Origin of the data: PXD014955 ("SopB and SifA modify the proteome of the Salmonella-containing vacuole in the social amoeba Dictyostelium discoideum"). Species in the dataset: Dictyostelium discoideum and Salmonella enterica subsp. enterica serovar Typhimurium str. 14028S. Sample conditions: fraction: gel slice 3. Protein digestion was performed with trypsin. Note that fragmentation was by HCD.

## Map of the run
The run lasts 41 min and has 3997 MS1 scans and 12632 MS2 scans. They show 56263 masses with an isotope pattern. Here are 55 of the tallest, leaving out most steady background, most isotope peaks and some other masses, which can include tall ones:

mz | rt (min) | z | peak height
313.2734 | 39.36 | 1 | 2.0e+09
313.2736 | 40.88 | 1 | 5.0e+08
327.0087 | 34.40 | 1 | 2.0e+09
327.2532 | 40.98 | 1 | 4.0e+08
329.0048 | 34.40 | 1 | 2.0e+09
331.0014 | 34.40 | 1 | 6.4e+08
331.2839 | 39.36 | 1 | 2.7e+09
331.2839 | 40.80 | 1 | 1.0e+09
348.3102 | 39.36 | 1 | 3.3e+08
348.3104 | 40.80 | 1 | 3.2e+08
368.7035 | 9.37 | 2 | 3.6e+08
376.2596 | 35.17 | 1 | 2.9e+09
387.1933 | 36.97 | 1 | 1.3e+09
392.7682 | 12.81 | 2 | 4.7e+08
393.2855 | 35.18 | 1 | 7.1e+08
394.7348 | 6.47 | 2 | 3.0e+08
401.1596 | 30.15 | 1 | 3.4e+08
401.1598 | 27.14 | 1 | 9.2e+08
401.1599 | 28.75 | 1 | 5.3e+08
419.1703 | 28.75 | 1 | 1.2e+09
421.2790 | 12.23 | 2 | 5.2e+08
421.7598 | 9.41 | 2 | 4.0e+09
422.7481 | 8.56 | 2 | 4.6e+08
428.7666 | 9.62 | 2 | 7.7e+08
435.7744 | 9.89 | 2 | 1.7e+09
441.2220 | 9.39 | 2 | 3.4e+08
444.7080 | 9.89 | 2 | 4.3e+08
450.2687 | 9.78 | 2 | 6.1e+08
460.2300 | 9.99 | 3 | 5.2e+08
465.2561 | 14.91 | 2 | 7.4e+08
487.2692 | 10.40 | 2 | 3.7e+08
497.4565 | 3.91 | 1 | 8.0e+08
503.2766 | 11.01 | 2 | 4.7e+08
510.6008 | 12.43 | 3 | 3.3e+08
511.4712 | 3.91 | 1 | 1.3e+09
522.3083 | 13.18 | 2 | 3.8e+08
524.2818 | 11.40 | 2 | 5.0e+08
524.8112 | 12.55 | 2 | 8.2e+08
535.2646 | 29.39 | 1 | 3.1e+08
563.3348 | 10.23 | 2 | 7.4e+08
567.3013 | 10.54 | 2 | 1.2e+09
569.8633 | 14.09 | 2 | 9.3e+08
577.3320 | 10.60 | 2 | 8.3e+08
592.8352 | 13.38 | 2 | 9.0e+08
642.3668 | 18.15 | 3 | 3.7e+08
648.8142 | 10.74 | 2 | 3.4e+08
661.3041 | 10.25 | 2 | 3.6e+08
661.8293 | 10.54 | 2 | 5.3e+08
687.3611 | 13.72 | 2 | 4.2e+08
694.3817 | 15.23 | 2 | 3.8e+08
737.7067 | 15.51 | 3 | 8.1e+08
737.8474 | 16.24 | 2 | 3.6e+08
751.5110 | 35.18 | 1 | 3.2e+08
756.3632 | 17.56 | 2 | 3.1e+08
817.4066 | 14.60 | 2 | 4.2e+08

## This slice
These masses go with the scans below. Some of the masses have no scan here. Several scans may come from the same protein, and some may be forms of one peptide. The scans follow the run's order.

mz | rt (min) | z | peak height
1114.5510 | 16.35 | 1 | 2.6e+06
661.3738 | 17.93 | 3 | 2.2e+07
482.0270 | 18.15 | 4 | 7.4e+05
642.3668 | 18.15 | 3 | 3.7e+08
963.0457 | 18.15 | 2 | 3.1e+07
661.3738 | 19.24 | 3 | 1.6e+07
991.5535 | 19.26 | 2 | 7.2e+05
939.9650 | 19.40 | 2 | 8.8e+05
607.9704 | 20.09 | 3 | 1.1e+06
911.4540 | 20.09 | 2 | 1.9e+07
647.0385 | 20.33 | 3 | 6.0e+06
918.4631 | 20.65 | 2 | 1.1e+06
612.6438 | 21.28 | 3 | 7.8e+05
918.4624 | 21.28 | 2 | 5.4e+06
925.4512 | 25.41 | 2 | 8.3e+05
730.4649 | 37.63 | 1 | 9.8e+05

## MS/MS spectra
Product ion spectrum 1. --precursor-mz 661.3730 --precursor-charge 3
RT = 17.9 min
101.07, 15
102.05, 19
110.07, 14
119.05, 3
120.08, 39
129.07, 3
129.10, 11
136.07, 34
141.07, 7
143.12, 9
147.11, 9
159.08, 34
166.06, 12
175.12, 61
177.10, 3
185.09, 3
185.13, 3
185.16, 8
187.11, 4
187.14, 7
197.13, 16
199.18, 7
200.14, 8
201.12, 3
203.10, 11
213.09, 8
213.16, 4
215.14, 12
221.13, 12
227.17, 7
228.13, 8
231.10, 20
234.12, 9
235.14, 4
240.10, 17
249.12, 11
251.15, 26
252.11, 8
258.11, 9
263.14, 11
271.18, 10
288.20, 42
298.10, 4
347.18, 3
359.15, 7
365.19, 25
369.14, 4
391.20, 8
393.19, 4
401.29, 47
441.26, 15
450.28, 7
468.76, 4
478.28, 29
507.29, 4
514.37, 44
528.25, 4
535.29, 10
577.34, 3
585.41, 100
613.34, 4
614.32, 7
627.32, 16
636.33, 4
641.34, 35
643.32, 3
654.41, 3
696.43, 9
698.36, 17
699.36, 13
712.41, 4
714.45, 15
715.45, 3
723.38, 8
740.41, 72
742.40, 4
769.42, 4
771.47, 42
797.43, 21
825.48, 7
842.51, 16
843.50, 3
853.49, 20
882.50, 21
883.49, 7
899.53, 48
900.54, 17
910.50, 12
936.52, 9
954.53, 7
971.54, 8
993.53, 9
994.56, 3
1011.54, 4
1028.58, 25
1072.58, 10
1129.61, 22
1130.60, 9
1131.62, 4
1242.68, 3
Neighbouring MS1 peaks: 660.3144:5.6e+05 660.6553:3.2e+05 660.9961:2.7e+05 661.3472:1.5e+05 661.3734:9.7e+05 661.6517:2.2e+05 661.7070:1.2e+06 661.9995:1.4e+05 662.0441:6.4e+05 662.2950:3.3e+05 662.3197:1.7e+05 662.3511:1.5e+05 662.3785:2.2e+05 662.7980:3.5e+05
Ranked matches:
1. IHNIYVLTEQE(+57.02)ALLLR, low, 45%
2. IHNIYVLTE(+57.02)QEALLLR, very low, 25%
3. something unlisted, very low, 30%
The site of the modification is ambiguous.
Protein: Major vault protein alpha (mvpA, P34118), if the peptide is right
Marked peaks (first sequence):
- y5, 585.41
- b6, 740.41
- y1, 175.12
- y7, 899.53
- y3, 401.29
- y4, 514.37
- y2, 288.20
- y6, 771.47
- b5, 641.34
- imm(Y), 136.07
- b4, 478.28
- b2, 251.15
- b3, 365.19
- y8, 1028.58
- y9, 1129.61
- y7-NH3, 882.50
- b7, 853.49
- internal-TE, 231.10
- imm(E), 102.05
- internal-EQ-H2O, 240.10
- internal-LT-H2O, 197.13
- imm(Q), 101.07
- y7-H2O^2+, 441.26
- imm(H), 110.07
- b11^2+, 699.36
- internal-LT, 215.14
- internal-TE-CO, 203.10
- internal-YV, 263.14
- y2-NH3, 271.18
- internal-EQ, 258.11
- b8-H2O, 936.52
- internal-NIY, 391.20
- internal-TE-H2O, 213.09
- internal-VL-CO, 185.16
- internal-NI, 228.13
- internal-NI-CO, 200.14
- b6-NH3, 723.38
- internal-HN, 252.11
- internal-LT-CO, 187.14
- a4, 450.28
- b8, 954.53
- internal-LL, 227.17
- internal-LL-CO, 199.18
- internal-TEQ, 359.15
- internal-YV-CO, 235.14
- internal-VL, 213.16
- b8-H2O^2+, 468.76
- y8-NH3, 1011.54
- y10-NH3^2+, 613.34
- internal-HNIY, 528.25
- b3-H2O, 347.18
- y10, 1242.68
- internal-AL, 185.13

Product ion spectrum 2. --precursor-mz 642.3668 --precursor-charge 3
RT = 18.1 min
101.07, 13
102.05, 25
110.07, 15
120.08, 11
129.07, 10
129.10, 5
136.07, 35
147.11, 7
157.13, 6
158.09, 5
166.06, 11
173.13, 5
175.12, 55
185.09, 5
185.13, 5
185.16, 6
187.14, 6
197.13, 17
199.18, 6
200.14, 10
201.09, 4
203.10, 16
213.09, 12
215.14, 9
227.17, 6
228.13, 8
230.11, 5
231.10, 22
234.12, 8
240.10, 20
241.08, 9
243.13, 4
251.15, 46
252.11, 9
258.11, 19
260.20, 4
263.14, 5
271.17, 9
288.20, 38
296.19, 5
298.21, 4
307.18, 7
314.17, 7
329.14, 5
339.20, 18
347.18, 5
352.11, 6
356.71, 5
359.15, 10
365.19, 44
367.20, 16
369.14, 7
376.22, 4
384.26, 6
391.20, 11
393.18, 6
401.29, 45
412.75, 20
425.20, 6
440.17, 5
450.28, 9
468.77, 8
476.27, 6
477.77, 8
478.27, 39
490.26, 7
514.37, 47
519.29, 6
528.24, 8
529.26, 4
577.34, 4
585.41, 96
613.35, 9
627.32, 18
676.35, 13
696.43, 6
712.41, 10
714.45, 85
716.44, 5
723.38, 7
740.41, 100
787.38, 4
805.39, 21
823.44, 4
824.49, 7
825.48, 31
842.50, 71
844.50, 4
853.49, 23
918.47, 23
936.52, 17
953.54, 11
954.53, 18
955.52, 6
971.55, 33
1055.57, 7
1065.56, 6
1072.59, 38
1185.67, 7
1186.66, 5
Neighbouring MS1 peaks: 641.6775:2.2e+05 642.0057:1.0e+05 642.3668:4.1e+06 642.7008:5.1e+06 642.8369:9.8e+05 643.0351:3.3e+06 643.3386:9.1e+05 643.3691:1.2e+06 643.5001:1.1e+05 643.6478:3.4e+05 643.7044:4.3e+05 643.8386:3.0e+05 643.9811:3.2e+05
Ranked matches:
1. IHNIYVLTEQEALLLR, very high, 99%
Protein: Major vault protein alpha (mvpA, P34118)
Marked peaks:
- b6, 740.41
- y5, 585.41
- y6, 714.45
- y7, 842.50
- y1, 175.12
- y4, 514.37
- b2, 251.15
- y3, 401.29
- b3, 365.19
- b4, 478.27
- y9, 1072.59
- y2, 288.20
- imm(Y), 136.07
- y8, 971.55
- y7-NH3, 825.48
- imm(E), 102.05
- b7, 853.49
- internal-TE, 231.10
- y7-H2O^2+, 412.75
- internal-EQ-H2O, 240.10
- internal-EQ, 258.11
- b8, 954.53
- b8-H2O, 936.52
- internal-LT-H2O, 197.13
- internal-TE-CO, 203.10
- imm(H), 110.07
- imm(Q), 101.07
- internal-TE-H2O, 213.09
- y8-H2O, 953.54
- internal-NIY, 391.20
- internal-NI-CO, 200.14
- a6, 712.41
- internal-TEQ, 359.15
- internal-LT, 215.14
- internal-HN, 252.11
- y2-NH3, 271.17
- internal-NI, 228.13
- b8^2+, 477.77
- b8-H2O^2+, 468.77
- y10, 1185.67
- y9-NH3, 1055.57
- internal-NIYV, 490.26
- internal-EAL, 314.17
- b6-NH3, 723.38
- y7-H2O, 824.49
- internal-LL-CO, 199.18
- internal-LL, 227.17
- y6-H2O, 696.43
- y3-NH3, 384.26
- internal-AL-CO, 157.13
- internal-LT-CO, 187.14
- b9-H2O, 1065.56
- internal-QEA, 329.14
- internal-AL, 185.13
- y1-NH3, 158.09
- internal-YV, 263.14
- internal-EQ-CO, 230.11
- b3-H2O, 347.18
- internal-EA, 201.09
- internal-ALL, 298.21
- internal-IYV, 376.22

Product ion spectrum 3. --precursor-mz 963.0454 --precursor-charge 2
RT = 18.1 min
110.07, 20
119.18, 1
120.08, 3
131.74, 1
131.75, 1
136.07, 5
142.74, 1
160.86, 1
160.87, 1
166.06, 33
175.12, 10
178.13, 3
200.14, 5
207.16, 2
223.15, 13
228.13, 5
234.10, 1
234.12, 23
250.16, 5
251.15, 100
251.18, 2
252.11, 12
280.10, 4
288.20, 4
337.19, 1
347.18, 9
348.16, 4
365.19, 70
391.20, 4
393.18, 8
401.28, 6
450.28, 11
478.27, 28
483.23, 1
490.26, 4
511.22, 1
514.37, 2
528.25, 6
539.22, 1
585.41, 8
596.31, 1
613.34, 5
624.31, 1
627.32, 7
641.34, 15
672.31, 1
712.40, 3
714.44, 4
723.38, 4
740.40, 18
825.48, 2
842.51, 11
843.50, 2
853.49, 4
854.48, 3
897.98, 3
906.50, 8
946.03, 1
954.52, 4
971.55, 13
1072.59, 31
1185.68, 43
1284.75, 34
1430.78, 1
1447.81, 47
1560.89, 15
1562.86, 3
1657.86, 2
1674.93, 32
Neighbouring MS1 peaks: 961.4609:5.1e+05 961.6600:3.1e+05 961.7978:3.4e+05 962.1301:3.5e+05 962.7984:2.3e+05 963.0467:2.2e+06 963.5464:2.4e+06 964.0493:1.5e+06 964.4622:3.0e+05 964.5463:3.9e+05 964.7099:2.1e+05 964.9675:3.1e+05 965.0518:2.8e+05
Same neutral mass as scan 2, at another charge and at about the same time. The peaks in common include that scan's y3, y4, y5, y6, y7, y8, y9 and y10.
Ranked matches:
1. IHNIYVLTEQEALLLR, very high, 99%
Protein: Major vault protein alpha (mvpA, P34118)
Marked peaks:
- b2, 251.15
- b3, 365.19
- y12, 1447.81
- y10, 1185.68
- y11, 1284.75
- y14, 1674.93
- y9, 1072.59
- b4, 478.27
- imm(H), 110.07
- b6, 740.40
- y13, 1560.89
- b5, 641.34
- a2, 223.15
- y8, 971.55
- internal-HN, 252.11
- y7, 842.51
- a4, 450.28
- y1, 175.12
- b3-H2O, 347.18
- y5, 585.41
- y15^2+, 906.50
- internal-HNIY, 528.25
- y3, 401.28
- a5, 613.34
- imm(Y), 136.07
- internal-NI-CO, 200.14
- internal-NI, 228.13
- y2, 288.20
- internal-NIY, 391.20
- b7, 853.49
- y6, 714.44
- b3-NH3, 348.16
- internal-NIYV, 490.26
- b6-NH3, 723.38
- p-NH3^2+, 954.52
- y15-NH3^2+, 897.98
- y4, 514.37
- y7-NH3, 825.48
- a3, 337.19
- b5-NH3, 624.31
- y12-NH3, 1430.78

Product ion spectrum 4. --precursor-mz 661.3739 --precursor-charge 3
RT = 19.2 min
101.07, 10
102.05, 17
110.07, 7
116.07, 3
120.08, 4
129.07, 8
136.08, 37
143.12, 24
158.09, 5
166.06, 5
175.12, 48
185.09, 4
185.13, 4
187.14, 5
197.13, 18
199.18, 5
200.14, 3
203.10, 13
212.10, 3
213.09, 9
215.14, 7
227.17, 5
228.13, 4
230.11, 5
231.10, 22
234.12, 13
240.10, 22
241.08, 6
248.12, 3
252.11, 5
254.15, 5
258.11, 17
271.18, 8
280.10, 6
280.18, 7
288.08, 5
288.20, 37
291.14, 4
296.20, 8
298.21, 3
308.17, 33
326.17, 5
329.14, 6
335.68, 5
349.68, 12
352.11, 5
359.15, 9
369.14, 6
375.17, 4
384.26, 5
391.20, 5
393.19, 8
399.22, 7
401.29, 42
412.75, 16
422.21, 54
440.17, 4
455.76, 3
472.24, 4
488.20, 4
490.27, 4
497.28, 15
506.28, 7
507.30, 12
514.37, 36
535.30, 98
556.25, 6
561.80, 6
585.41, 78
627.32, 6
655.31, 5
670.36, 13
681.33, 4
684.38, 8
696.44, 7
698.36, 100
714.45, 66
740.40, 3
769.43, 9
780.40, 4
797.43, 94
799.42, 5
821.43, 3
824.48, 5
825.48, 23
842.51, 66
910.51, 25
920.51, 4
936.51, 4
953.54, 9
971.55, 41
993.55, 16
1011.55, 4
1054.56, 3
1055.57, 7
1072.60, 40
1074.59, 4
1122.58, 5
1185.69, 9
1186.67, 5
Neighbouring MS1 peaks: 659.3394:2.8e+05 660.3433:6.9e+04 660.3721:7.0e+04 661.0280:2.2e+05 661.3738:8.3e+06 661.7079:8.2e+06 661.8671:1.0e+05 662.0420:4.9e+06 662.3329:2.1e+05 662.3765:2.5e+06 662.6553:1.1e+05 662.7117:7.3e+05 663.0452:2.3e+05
Ranked matches:
1. (+57.02)-IHNIYVLTEQEALLLR, low, 45%
2. IH(+57.02)NIYVLTEQEALLLR, very low, 30%
3. something unlisted, very low, 25%
The site of the modification is ambiguous.
Protein: Major vault protein alpha (mvpA, P34118), if the peptide is right
Marked peaks (first sequence):
- b5, 698.36
- b4, 535.30
- b6, 797.43
- y5, 585.41
- y6, 714.45
- y7, 842.51
- b3, 422.21
- y1, 175.12
- y3, 401.29
- y8, 971.55
- y9, 1072.60
- imm(Y), 136.08
- y2, 288.20
- y4, 514.37
- b2, 308.17
- b7, 910.51
- a1, 143.12
- y7-NH3, 825.48
- internal-EQ-H2O, 240.10
- internal-TE, 231.10
- internal-LT-H2O, 197.13
- imm(E), 102.05
- internal-EQ, 258.11
- b8-H2O, 993.55
- y7-H2O^2+, 412.75
- b8-H2O^2+, 497.28
- internal-TE-CO, 203.10
- a5, 670.36
- a4, 507.30
- b5^2+, 349.68
- imm(Q), 101.07
- internal-TE-H2O, 213.09
- a6, 769.43
- y8-H2O, 953.54
- internal-TEQ, 359.15
- y10, 1185.69
- y2-NH3, 271.18
- y6-H2O, 696.44
- b6^2+, 399.22
- b8^2+, 506.28
- internal-LT, 215.14
- imm(H), 110.07
- a2, 280.18
- y9-NH3, 1055.57
- internal-QEA, 329.14
- b9-H2O^2+, 561.80
- internal-NIY, 391.20
- internal-LT-CO, 187.14
- internal-LL-CO, 199.18
- internal-HN, 252.11
- y3-NH3, 384.26
- internal-EQ-CO, 230.11
- internal-LL, 227.17
- b9-H2O, 1122.58
- y1-NH3, 158.09
- internal-NIYV, 490.27
- b6-NH3, 780.40
- b5-NH3, 681.33
- b8, 1011.55
- internal-NI, 228.13
- internal-AL, 185.13
- internal-TEQE, 488.20
- internal-LTEQ, 472.24
- b7^2+, 455.76
- internal-NI-CO, 200.14
- internal-ALL, 298.21

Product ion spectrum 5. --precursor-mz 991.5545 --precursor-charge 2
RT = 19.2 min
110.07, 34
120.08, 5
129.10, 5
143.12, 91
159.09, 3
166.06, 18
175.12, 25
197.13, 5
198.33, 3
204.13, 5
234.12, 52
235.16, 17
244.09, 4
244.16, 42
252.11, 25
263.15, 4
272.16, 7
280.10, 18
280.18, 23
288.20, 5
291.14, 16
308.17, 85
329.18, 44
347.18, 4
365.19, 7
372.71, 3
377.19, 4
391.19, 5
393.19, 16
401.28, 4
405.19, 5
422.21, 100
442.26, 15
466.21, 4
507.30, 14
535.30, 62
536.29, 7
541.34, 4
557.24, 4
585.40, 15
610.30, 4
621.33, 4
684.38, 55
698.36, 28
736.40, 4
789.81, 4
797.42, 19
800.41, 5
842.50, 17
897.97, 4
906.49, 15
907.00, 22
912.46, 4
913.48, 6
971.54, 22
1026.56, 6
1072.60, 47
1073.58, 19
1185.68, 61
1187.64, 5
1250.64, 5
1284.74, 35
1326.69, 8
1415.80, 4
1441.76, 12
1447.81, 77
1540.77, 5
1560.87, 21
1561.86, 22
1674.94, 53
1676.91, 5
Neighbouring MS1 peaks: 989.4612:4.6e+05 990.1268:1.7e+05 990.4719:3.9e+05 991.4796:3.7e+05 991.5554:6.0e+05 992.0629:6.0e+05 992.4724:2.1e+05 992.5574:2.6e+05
Against scan 2, this peptide measures about 57.02 Da heavier. Recurring here: scan 2's y1, y2, y3, y5, y7, y8, y9 and y10. Moved by the same mass: that scan's b2 to 308.17, b3 to 422.21, b4 to 535.30, b6 to 797.42.
Ranked matches:
1. (+57.02)-IHNIYVLTEQEALLLR, moderate, 80%
2. IH(+57.02)NIYVLTEQEALLLR, very low, 5%
3. something unlisted, very low, 15%
The site of the modification is ambiguous.
Protein: Major vault protein alpha (mvpA, P34118)
Marked peaks (first sequence):
- b3, 422.21
- a1, 143.12
- b2, 308.17
- y12, 1447.81
- b4, 535.30
- y10, 1185.68
- y14, 1674.94
- y9, 1072.60
- y11, 1284.74
- imm(H), 110.07
- b5, 698.36
- internal-HN, 252.11
- y1, 175.12
- a2, 280.18
- y15^2+ isotope, 907.00
- y8, 971.54
- y13, 1560.87
- b6, 797.42
- y7, 842.50
- y15^2+, 906.49
- y5, 585.40
- a4, 507.30
- internal-HNI, 365.19
- internal-NIY, 391.19
- b14-H2O, 1676.91
- b10-H2O, 1250.64
- b3-NH3, 405.19
- y2, 288.20
- y15-NH3^2+, 897.97
- y3, 401.28

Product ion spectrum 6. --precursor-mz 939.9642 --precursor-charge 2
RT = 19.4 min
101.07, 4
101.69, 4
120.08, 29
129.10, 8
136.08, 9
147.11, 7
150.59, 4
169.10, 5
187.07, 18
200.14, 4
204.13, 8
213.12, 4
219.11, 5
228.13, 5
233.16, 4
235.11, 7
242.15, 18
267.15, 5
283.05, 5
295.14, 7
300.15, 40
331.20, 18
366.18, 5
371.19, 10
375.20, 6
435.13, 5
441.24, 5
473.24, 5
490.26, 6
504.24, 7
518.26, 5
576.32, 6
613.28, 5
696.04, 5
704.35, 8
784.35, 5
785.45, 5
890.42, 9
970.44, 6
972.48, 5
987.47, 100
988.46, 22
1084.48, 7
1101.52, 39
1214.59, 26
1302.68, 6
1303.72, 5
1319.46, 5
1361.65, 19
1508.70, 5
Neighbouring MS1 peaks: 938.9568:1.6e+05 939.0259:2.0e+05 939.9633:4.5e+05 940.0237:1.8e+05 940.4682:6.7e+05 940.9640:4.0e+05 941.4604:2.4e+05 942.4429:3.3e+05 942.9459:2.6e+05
Ranked matches:
1. GELAFFLNPGESLE(+57.02)GNK, very low, 30%
2. GELAFFLNPGESLEGNK(+57.02), very low, 10%
3. something unlisted, low, 60%
The site of the modification is ambiguous.
Protein: Major vault protein alpha (mvpA, P34118), if the peptide is right
Marked peaks (first sequence):
- y9, 987.47
- b3, 300.15
- y10, 1101.52
- imm(F), 120.08
- y11, 1214.59
- y12, 1361.65
- b2, 187.07
- b4, 371.19
- y8, 890.42
- y1-H2O, 129.10
- y6, 704.35
- internal-FF, 295.14
- y10-NH3, 1084.48
- y1, 147.11
- y4, 504.24
- y9-NH3, 970.44
- a5, 490.26
- internal-LN, 228.13
- b5, 518.26
- internal-AF, 219.11
- b9-NH3, 972.48
- internal-AFF, 366.18
- internal-LN-CO, 200.14

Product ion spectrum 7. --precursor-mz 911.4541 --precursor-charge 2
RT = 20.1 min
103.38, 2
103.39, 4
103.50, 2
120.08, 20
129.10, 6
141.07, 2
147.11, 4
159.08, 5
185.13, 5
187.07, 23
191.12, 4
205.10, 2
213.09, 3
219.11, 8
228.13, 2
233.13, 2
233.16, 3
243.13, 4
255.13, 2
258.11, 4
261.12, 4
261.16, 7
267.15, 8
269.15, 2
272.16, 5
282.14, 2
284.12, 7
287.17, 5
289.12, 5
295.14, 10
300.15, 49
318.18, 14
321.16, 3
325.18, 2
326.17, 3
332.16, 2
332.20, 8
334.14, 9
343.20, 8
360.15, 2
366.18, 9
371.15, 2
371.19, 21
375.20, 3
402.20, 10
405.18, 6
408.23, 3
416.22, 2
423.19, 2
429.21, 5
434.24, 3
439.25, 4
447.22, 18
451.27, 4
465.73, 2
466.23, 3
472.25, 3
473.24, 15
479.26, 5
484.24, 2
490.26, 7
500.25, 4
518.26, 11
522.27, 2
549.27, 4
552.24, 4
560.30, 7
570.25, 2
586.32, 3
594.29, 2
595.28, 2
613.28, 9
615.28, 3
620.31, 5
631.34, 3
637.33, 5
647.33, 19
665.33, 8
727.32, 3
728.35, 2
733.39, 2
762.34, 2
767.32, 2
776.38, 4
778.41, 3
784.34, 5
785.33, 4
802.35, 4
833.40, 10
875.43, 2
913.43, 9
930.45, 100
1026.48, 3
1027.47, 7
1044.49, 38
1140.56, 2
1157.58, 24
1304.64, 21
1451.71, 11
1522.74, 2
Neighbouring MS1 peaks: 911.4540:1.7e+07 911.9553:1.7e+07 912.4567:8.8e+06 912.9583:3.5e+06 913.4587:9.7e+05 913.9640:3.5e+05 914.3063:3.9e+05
Ranked matches:
1. GELAFFLNPGESLEGNK, very high, 99%
Protein: Major vault protein alpha (mvpA, P34118)
Marked peaks:
- y9, 930.45
- b3, 300.15
- y10, 1044.49
- y11, 1157.58
- b2, 187.07
- b4, 371.19
- y12, 1304.64
- imm(F), 120.08
- y6, 647.33
- y4, 447.22
- y3, 318.18
- y13, 1451.71
- b5, 518.26
- y8, 833.40
- internal-FF, 295.14
- internal-AFF, 366.18
- y9-NH3, 913.43
- internal-PGESLE, 613.28
- b6, 665.33
- internal-LAF, 332.20
- a4, 343.20
- internal-FF-CO, 267.15
- internal-AF, 219.11
- a5, 490.26
- y5, 560.30
- y2, 261.16
- y10-NH3, 1027.47
- internal-PGE, 284.12
- y1-H2O, 129.10
- a3, 272.16
- internal-LA, 185.13
- a2, 159.08
- a6, 637.33
- internal-LAFF, 479.26
- y4-H2O, 429.21
- y7, 776.38
- internal-EL, 243.13
- internal-AF-CO, 191.12
- y1, 147.11
- b5-H2O, 500.25
- b7, 778.41
- internal-FLN, 375.20
- internal-FLNP, 472.25
- y10-H2O, 1026.48
- internal-FFL, 408.23
- y14, 1522.74
- b8-NH3, 875.43
- internal-PGES, 371.15
- internal-FFLN, 522.27
- b3-H2O, 282.14
- y9^2+, 465.73
- internal-PGESL, 484.24
- internal-LN, 228.13
- internal-LNP, 325.18
- y11-NH3, 1140.56

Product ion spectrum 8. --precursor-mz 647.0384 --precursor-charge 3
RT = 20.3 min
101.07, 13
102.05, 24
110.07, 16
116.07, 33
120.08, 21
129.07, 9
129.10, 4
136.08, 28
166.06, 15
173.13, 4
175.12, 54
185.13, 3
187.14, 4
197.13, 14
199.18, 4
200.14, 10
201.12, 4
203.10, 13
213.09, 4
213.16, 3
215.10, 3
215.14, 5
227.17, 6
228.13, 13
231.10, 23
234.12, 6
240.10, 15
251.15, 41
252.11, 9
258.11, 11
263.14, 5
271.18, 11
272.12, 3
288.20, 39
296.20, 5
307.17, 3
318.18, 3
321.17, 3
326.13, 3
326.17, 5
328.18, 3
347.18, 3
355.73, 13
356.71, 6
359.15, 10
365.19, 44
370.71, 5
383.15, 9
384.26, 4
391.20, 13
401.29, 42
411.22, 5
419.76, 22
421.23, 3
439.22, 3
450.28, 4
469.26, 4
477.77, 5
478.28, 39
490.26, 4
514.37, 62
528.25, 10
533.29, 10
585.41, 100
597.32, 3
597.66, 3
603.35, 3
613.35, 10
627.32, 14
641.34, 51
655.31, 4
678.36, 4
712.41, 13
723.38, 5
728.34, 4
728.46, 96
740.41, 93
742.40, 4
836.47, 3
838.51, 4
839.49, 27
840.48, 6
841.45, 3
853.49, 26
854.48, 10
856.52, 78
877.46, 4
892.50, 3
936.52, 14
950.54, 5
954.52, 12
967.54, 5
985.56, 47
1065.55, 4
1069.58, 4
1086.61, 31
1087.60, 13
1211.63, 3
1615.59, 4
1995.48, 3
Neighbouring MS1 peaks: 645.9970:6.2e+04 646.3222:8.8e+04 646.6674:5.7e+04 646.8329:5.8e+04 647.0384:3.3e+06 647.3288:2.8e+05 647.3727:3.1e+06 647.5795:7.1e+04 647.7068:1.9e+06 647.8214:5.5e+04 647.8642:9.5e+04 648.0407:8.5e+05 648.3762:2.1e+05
Relative to scan 2, the neutral mass is about 14.01 Da heavier. The peaks in common include that scan's b6, b7, b8^2+, y1, y2, y3, y4 and y5. Shifted by that mass: scan 2's y6 to 728.46, y7 to 856.52, y8 to 985.56, y9 to 1086.61.
Ranked matches:
1. IHNIYVLTEQE(+14.02)ALLLR, high, 90%
Protein: Major vault protein alpha (mvpA, P34118)
Marked peaks:
- y5, 585.41
- y6, 728.46
- b6, 740.41
- y7, 856.52
- y4, 514.37
- y1, 175.12
- b5, 641.34
- y8, 985.56
- b3, 365.19
- y3, 401.29
- b2, 251.15
- y2, 288.20
- b4, 478.28
- y9, 1086.61
- imm(Y), 136.08
- y7-NH3, 839.49
- b7, 853.49
- imm(E), 102.05
- internal-TE, 231.10
- y7-H2O^2+, 419.76
- imm(H), 110.07
- internal-EQ-H2O, 240.10
- b8-H2O, 936.52
- internal-LT-H2O, 197.13
- imm(Q), 101.07
- y6-H2O^2+, 355.73
- internal-NI, 228.13
- internal-NIY, 391.20
- internal-TE-CO, 203.10
- y2-NH3, 271.18
- internal-EQ, 258.11
- internal-TEQ, 359.15
- internal-HNIY, 528.25
- internal-NI-CO, 200.14
- b9-H2O^2+, 533.29
- a5, 613.35
- internal-HN, 252.11
- internal-LL, 227.17
- b6-NH3, 723.38
- b8^2+, 477.77
- b6^2+, 370.71
- internal-YV, 263.14
- internal-LT, 215.14
- internal-TE-H2O, 213.09
- y7-H2O, 838.51
- a4, 450.28
- b8-NH3^2+, 469.26
- y3-NH3, 384.26
- internal-LT-CO, 187.14
- y9-NH3, 1069.58
- internal-NIYV, 490.26
- internal-LL-CO, 199.18
- internal-AL, 185.13
- b7-NH3, 836.47
- b10, 1211.63
- b3-H2O, 347.18
- b5^2+, 321.17
- b10-H2O^2+, 597.32
- internal-VL, 213.16
- internal-QE(+14.02), 272.12
- internal-E(+14.02)A, 215.10

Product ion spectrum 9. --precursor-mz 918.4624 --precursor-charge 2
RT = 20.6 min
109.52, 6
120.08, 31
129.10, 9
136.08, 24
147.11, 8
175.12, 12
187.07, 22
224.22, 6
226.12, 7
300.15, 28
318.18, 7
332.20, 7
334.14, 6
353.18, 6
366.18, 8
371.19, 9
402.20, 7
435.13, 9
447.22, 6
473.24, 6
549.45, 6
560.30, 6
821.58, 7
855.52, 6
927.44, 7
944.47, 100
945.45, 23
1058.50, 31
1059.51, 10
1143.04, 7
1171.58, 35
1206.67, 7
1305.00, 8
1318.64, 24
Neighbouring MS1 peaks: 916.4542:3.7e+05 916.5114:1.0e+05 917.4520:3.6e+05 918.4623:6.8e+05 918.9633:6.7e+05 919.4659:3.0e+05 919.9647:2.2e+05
Compared with scan 7, this peptide measures about 14.02 Da heavier. Shared peaks include scan 7's b2, b3, b4, y1, y3, y4 and y5. Moved by the same mass: that scan's y9 to 944.47, y10 to 1058.50, y11 to 1171.58, y12 to 1318.64.
Ranked matches:
1. GELAFFLNPGE(+14.02)SLEGNK, high, 85%
2. something unlisted, very low, 15%
Protein: Major vault protein alpha (mvpA, P34118)
Marked peaks:
- y9, 944.47
- y11, 1171.58
- imm(F), 120.08
- y10, 1058.50
- b3, 300.15
- y12, 1318.64
- b2, 187.07
- b4, 371.19
- y1-H2O, 129.10
- y1, 147.11
- internal-AFF, 366.18
- internal-LAF, 332.20
- y3, 318.18
- y9-NH3, 927.44
- y5, 560.30
- y4, 447.22
- b4-H2O, 353.18

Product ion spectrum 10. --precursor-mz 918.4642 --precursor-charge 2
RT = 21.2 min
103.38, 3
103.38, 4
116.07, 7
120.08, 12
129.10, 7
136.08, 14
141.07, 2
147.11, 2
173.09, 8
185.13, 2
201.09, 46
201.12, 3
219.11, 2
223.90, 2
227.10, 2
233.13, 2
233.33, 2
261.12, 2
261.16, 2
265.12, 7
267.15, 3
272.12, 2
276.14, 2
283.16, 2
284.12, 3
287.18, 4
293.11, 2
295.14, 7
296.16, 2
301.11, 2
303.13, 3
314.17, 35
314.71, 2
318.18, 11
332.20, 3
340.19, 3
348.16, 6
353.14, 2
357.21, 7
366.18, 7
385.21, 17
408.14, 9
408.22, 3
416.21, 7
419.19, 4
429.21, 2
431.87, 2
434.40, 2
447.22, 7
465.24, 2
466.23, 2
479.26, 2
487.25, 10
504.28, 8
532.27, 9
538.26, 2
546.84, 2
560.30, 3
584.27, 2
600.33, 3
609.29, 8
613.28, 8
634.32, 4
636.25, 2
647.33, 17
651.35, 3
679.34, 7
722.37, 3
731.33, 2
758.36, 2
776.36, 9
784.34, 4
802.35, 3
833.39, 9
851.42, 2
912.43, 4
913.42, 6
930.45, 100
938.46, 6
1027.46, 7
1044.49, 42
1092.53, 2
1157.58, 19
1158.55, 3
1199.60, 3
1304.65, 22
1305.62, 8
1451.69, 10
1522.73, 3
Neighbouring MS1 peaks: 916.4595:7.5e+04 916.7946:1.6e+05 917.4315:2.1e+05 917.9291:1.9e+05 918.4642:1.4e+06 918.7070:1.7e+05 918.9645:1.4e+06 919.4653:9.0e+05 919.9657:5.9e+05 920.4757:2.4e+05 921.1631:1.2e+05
The same precursor as scan 9. A modification may sit on another residue here, which would move the fragments between the two sites. Recurring here: scan 9's y1, y3, y4 and y5.
Ranked matches:
1. GE(+14.02)LAFFLNPGESLEGNK, high, 90%
Protein: Major vault protein alpha (mvpA, P34118)
Marked peaks:
- y9, 930.45
- b2, 201.09
- y10, 1044.49
- b3, 314.17
- y12, 1304.65
- y11, 1157.58
- b4, 385.21
- y6, 647.33
- imm(F), 120.08
- y3, 318.18
- y13, 1451.69
- y8, 833.39
- b5, 532.27
- a5, 504.28
- a2, 173.09
- internal-PGESLE, 613.28
- internal-FF, 295.14
- y4, 447.22
- a4, 357.21
- b6, 679.34
- y1-H2O, 129.10
- y10-NH3, 1027.46
- internal-AFF, 366.18
- y9-NH3, 913.42
- y9-H2O, 912.43
- internal-FF-CO, 267.15
- internal-LAF, 332.20
- internal-SL, 201.12
- y14, 1522.73
- internal-PGE, 284.12
- a6, 651.35
- y5, 560.30
- y4-H2O, 429.21
- y2, 261.16
- internal-LAFF, 479.26
- y1, 147.11
- internal-AF, 219.11
- y7-H2O, 758.36
- b3-H2O, 296.16
- internal-LA, 185.13
- internal-EGN, 301.11

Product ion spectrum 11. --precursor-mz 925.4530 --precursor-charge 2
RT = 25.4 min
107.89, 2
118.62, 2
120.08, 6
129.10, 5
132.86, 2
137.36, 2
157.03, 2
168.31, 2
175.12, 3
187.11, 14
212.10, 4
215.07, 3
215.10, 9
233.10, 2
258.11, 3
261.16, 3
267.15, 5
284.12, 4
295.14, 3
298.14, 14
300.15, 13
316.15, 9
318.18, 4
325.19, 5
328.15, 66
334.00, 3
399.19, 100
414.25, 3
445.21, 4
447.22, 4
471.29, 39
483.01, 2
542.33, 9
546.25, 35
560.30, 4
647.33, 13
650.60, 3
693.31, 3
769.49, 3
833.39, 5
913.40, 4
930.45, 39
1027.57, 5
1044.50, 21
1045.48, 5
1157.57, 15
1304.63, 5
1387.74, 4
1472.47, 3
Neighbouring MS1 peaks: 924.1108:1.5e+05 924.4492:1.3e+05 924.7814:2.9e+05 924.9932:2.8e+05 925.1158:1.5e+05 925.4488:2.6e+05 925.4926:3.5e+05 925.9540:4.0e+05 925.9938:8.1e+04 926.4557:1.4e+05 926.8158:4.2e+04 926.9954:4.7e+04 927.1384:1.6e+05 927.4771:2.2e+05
Relative to scan 7, this peptide measures about 28.00 Da heavier. Recurring here: scan 7's y4, y5, y6, y8, y9, y10, y11 and y12. Shifted by that mass: scan 7's b2 to 215.07, b3 to 328.15, b4 to 399.19, b5 to 546.25, b6 to 693.31.
Ranked matches:
1. (+27.99)-GELAFFLNPGESLEGNK, high, 90%
Protein: Major vault protein alpha (mvpA, P34118)
Marked peaks:
- b4, 399.19
- b3, 328.15
- y9, 930.45
- b5, 546.25
- y10, 1044.50
- y11, 1157.57
- a3, 300.15
- y6, 647.33
- imm(F), 120.08
- y1-H2O, 129.10
- y12, 1304.63
- internal-LNP, 325.19
- y8, 833.39
- internal-FF-CO, 267.15
- y4, 447.22
- internal-NP, 212.10
- y3, 318.18
- y5, 560.30
- internal-PGE, 284.12
- internal-FF, 295.14
- b6, 693.31
- b2, 215.07
- y2, 261.16

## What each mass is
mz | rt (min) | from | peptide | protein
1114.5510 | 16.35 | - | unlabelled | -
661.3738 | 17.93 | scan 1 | IHNIYVLTEQE(+57.02)ALLLR (only a guess) | mvpA, if the peptide is right
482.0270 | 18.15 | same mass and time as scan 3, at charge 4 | IHNIYVLTEQEALLLR | mvpA
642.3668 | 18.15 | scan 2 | IHNIYVLTEQEALLLR | mvpA
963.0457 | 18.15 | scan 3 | IHNIYVLTEQEALLLR | mvpA
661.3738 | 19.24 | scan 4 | (+57.02)-IHNIYVLTEQEALLLR (only a guess) | mvpA, if the peptide is right
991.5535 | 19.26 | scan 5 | (+57.02)-IHNIYVLTEQEALLLR (site uncertain) | mvpA
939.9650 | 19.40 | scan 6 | GELAFFLNPGESLE(+57.02)GNK (only a guess) | mvpA, if the peptide is right
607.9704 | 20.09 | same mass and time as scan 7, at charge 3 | GELAFFLNPGESLEGNK | mvpA
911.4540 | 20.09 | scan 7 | GELAFFLNPGESLEGNK | mvpA
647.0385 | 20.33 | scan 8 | IHNIYVLTEQE(+14.02)ALLLR | mvpA
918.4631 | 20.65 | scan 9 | GELAFFLNPGE(+14.02)SLEGNK | mvpA
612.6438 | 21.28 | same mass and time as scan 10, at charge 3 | GE(+14.02)LAFFLNPGESLEGNK | mvpA
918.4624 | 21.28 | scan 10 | GE(+14.02)LAFFLNPGESLEGNK | mvpA
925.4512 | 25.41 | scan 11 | (+27.99)-GELAFFLNPGESLEGNK | mvpA
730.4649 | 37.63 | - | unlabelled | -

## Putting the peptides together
- Scans 2, 3, 5, 7, 8, 9, 10 and 11: 2 peptides of Major vault protein alpha (mvpA, P34118). These scans cover residues 304-336 of its 843 residues. Scans 1, 4 and 6 may belong here too.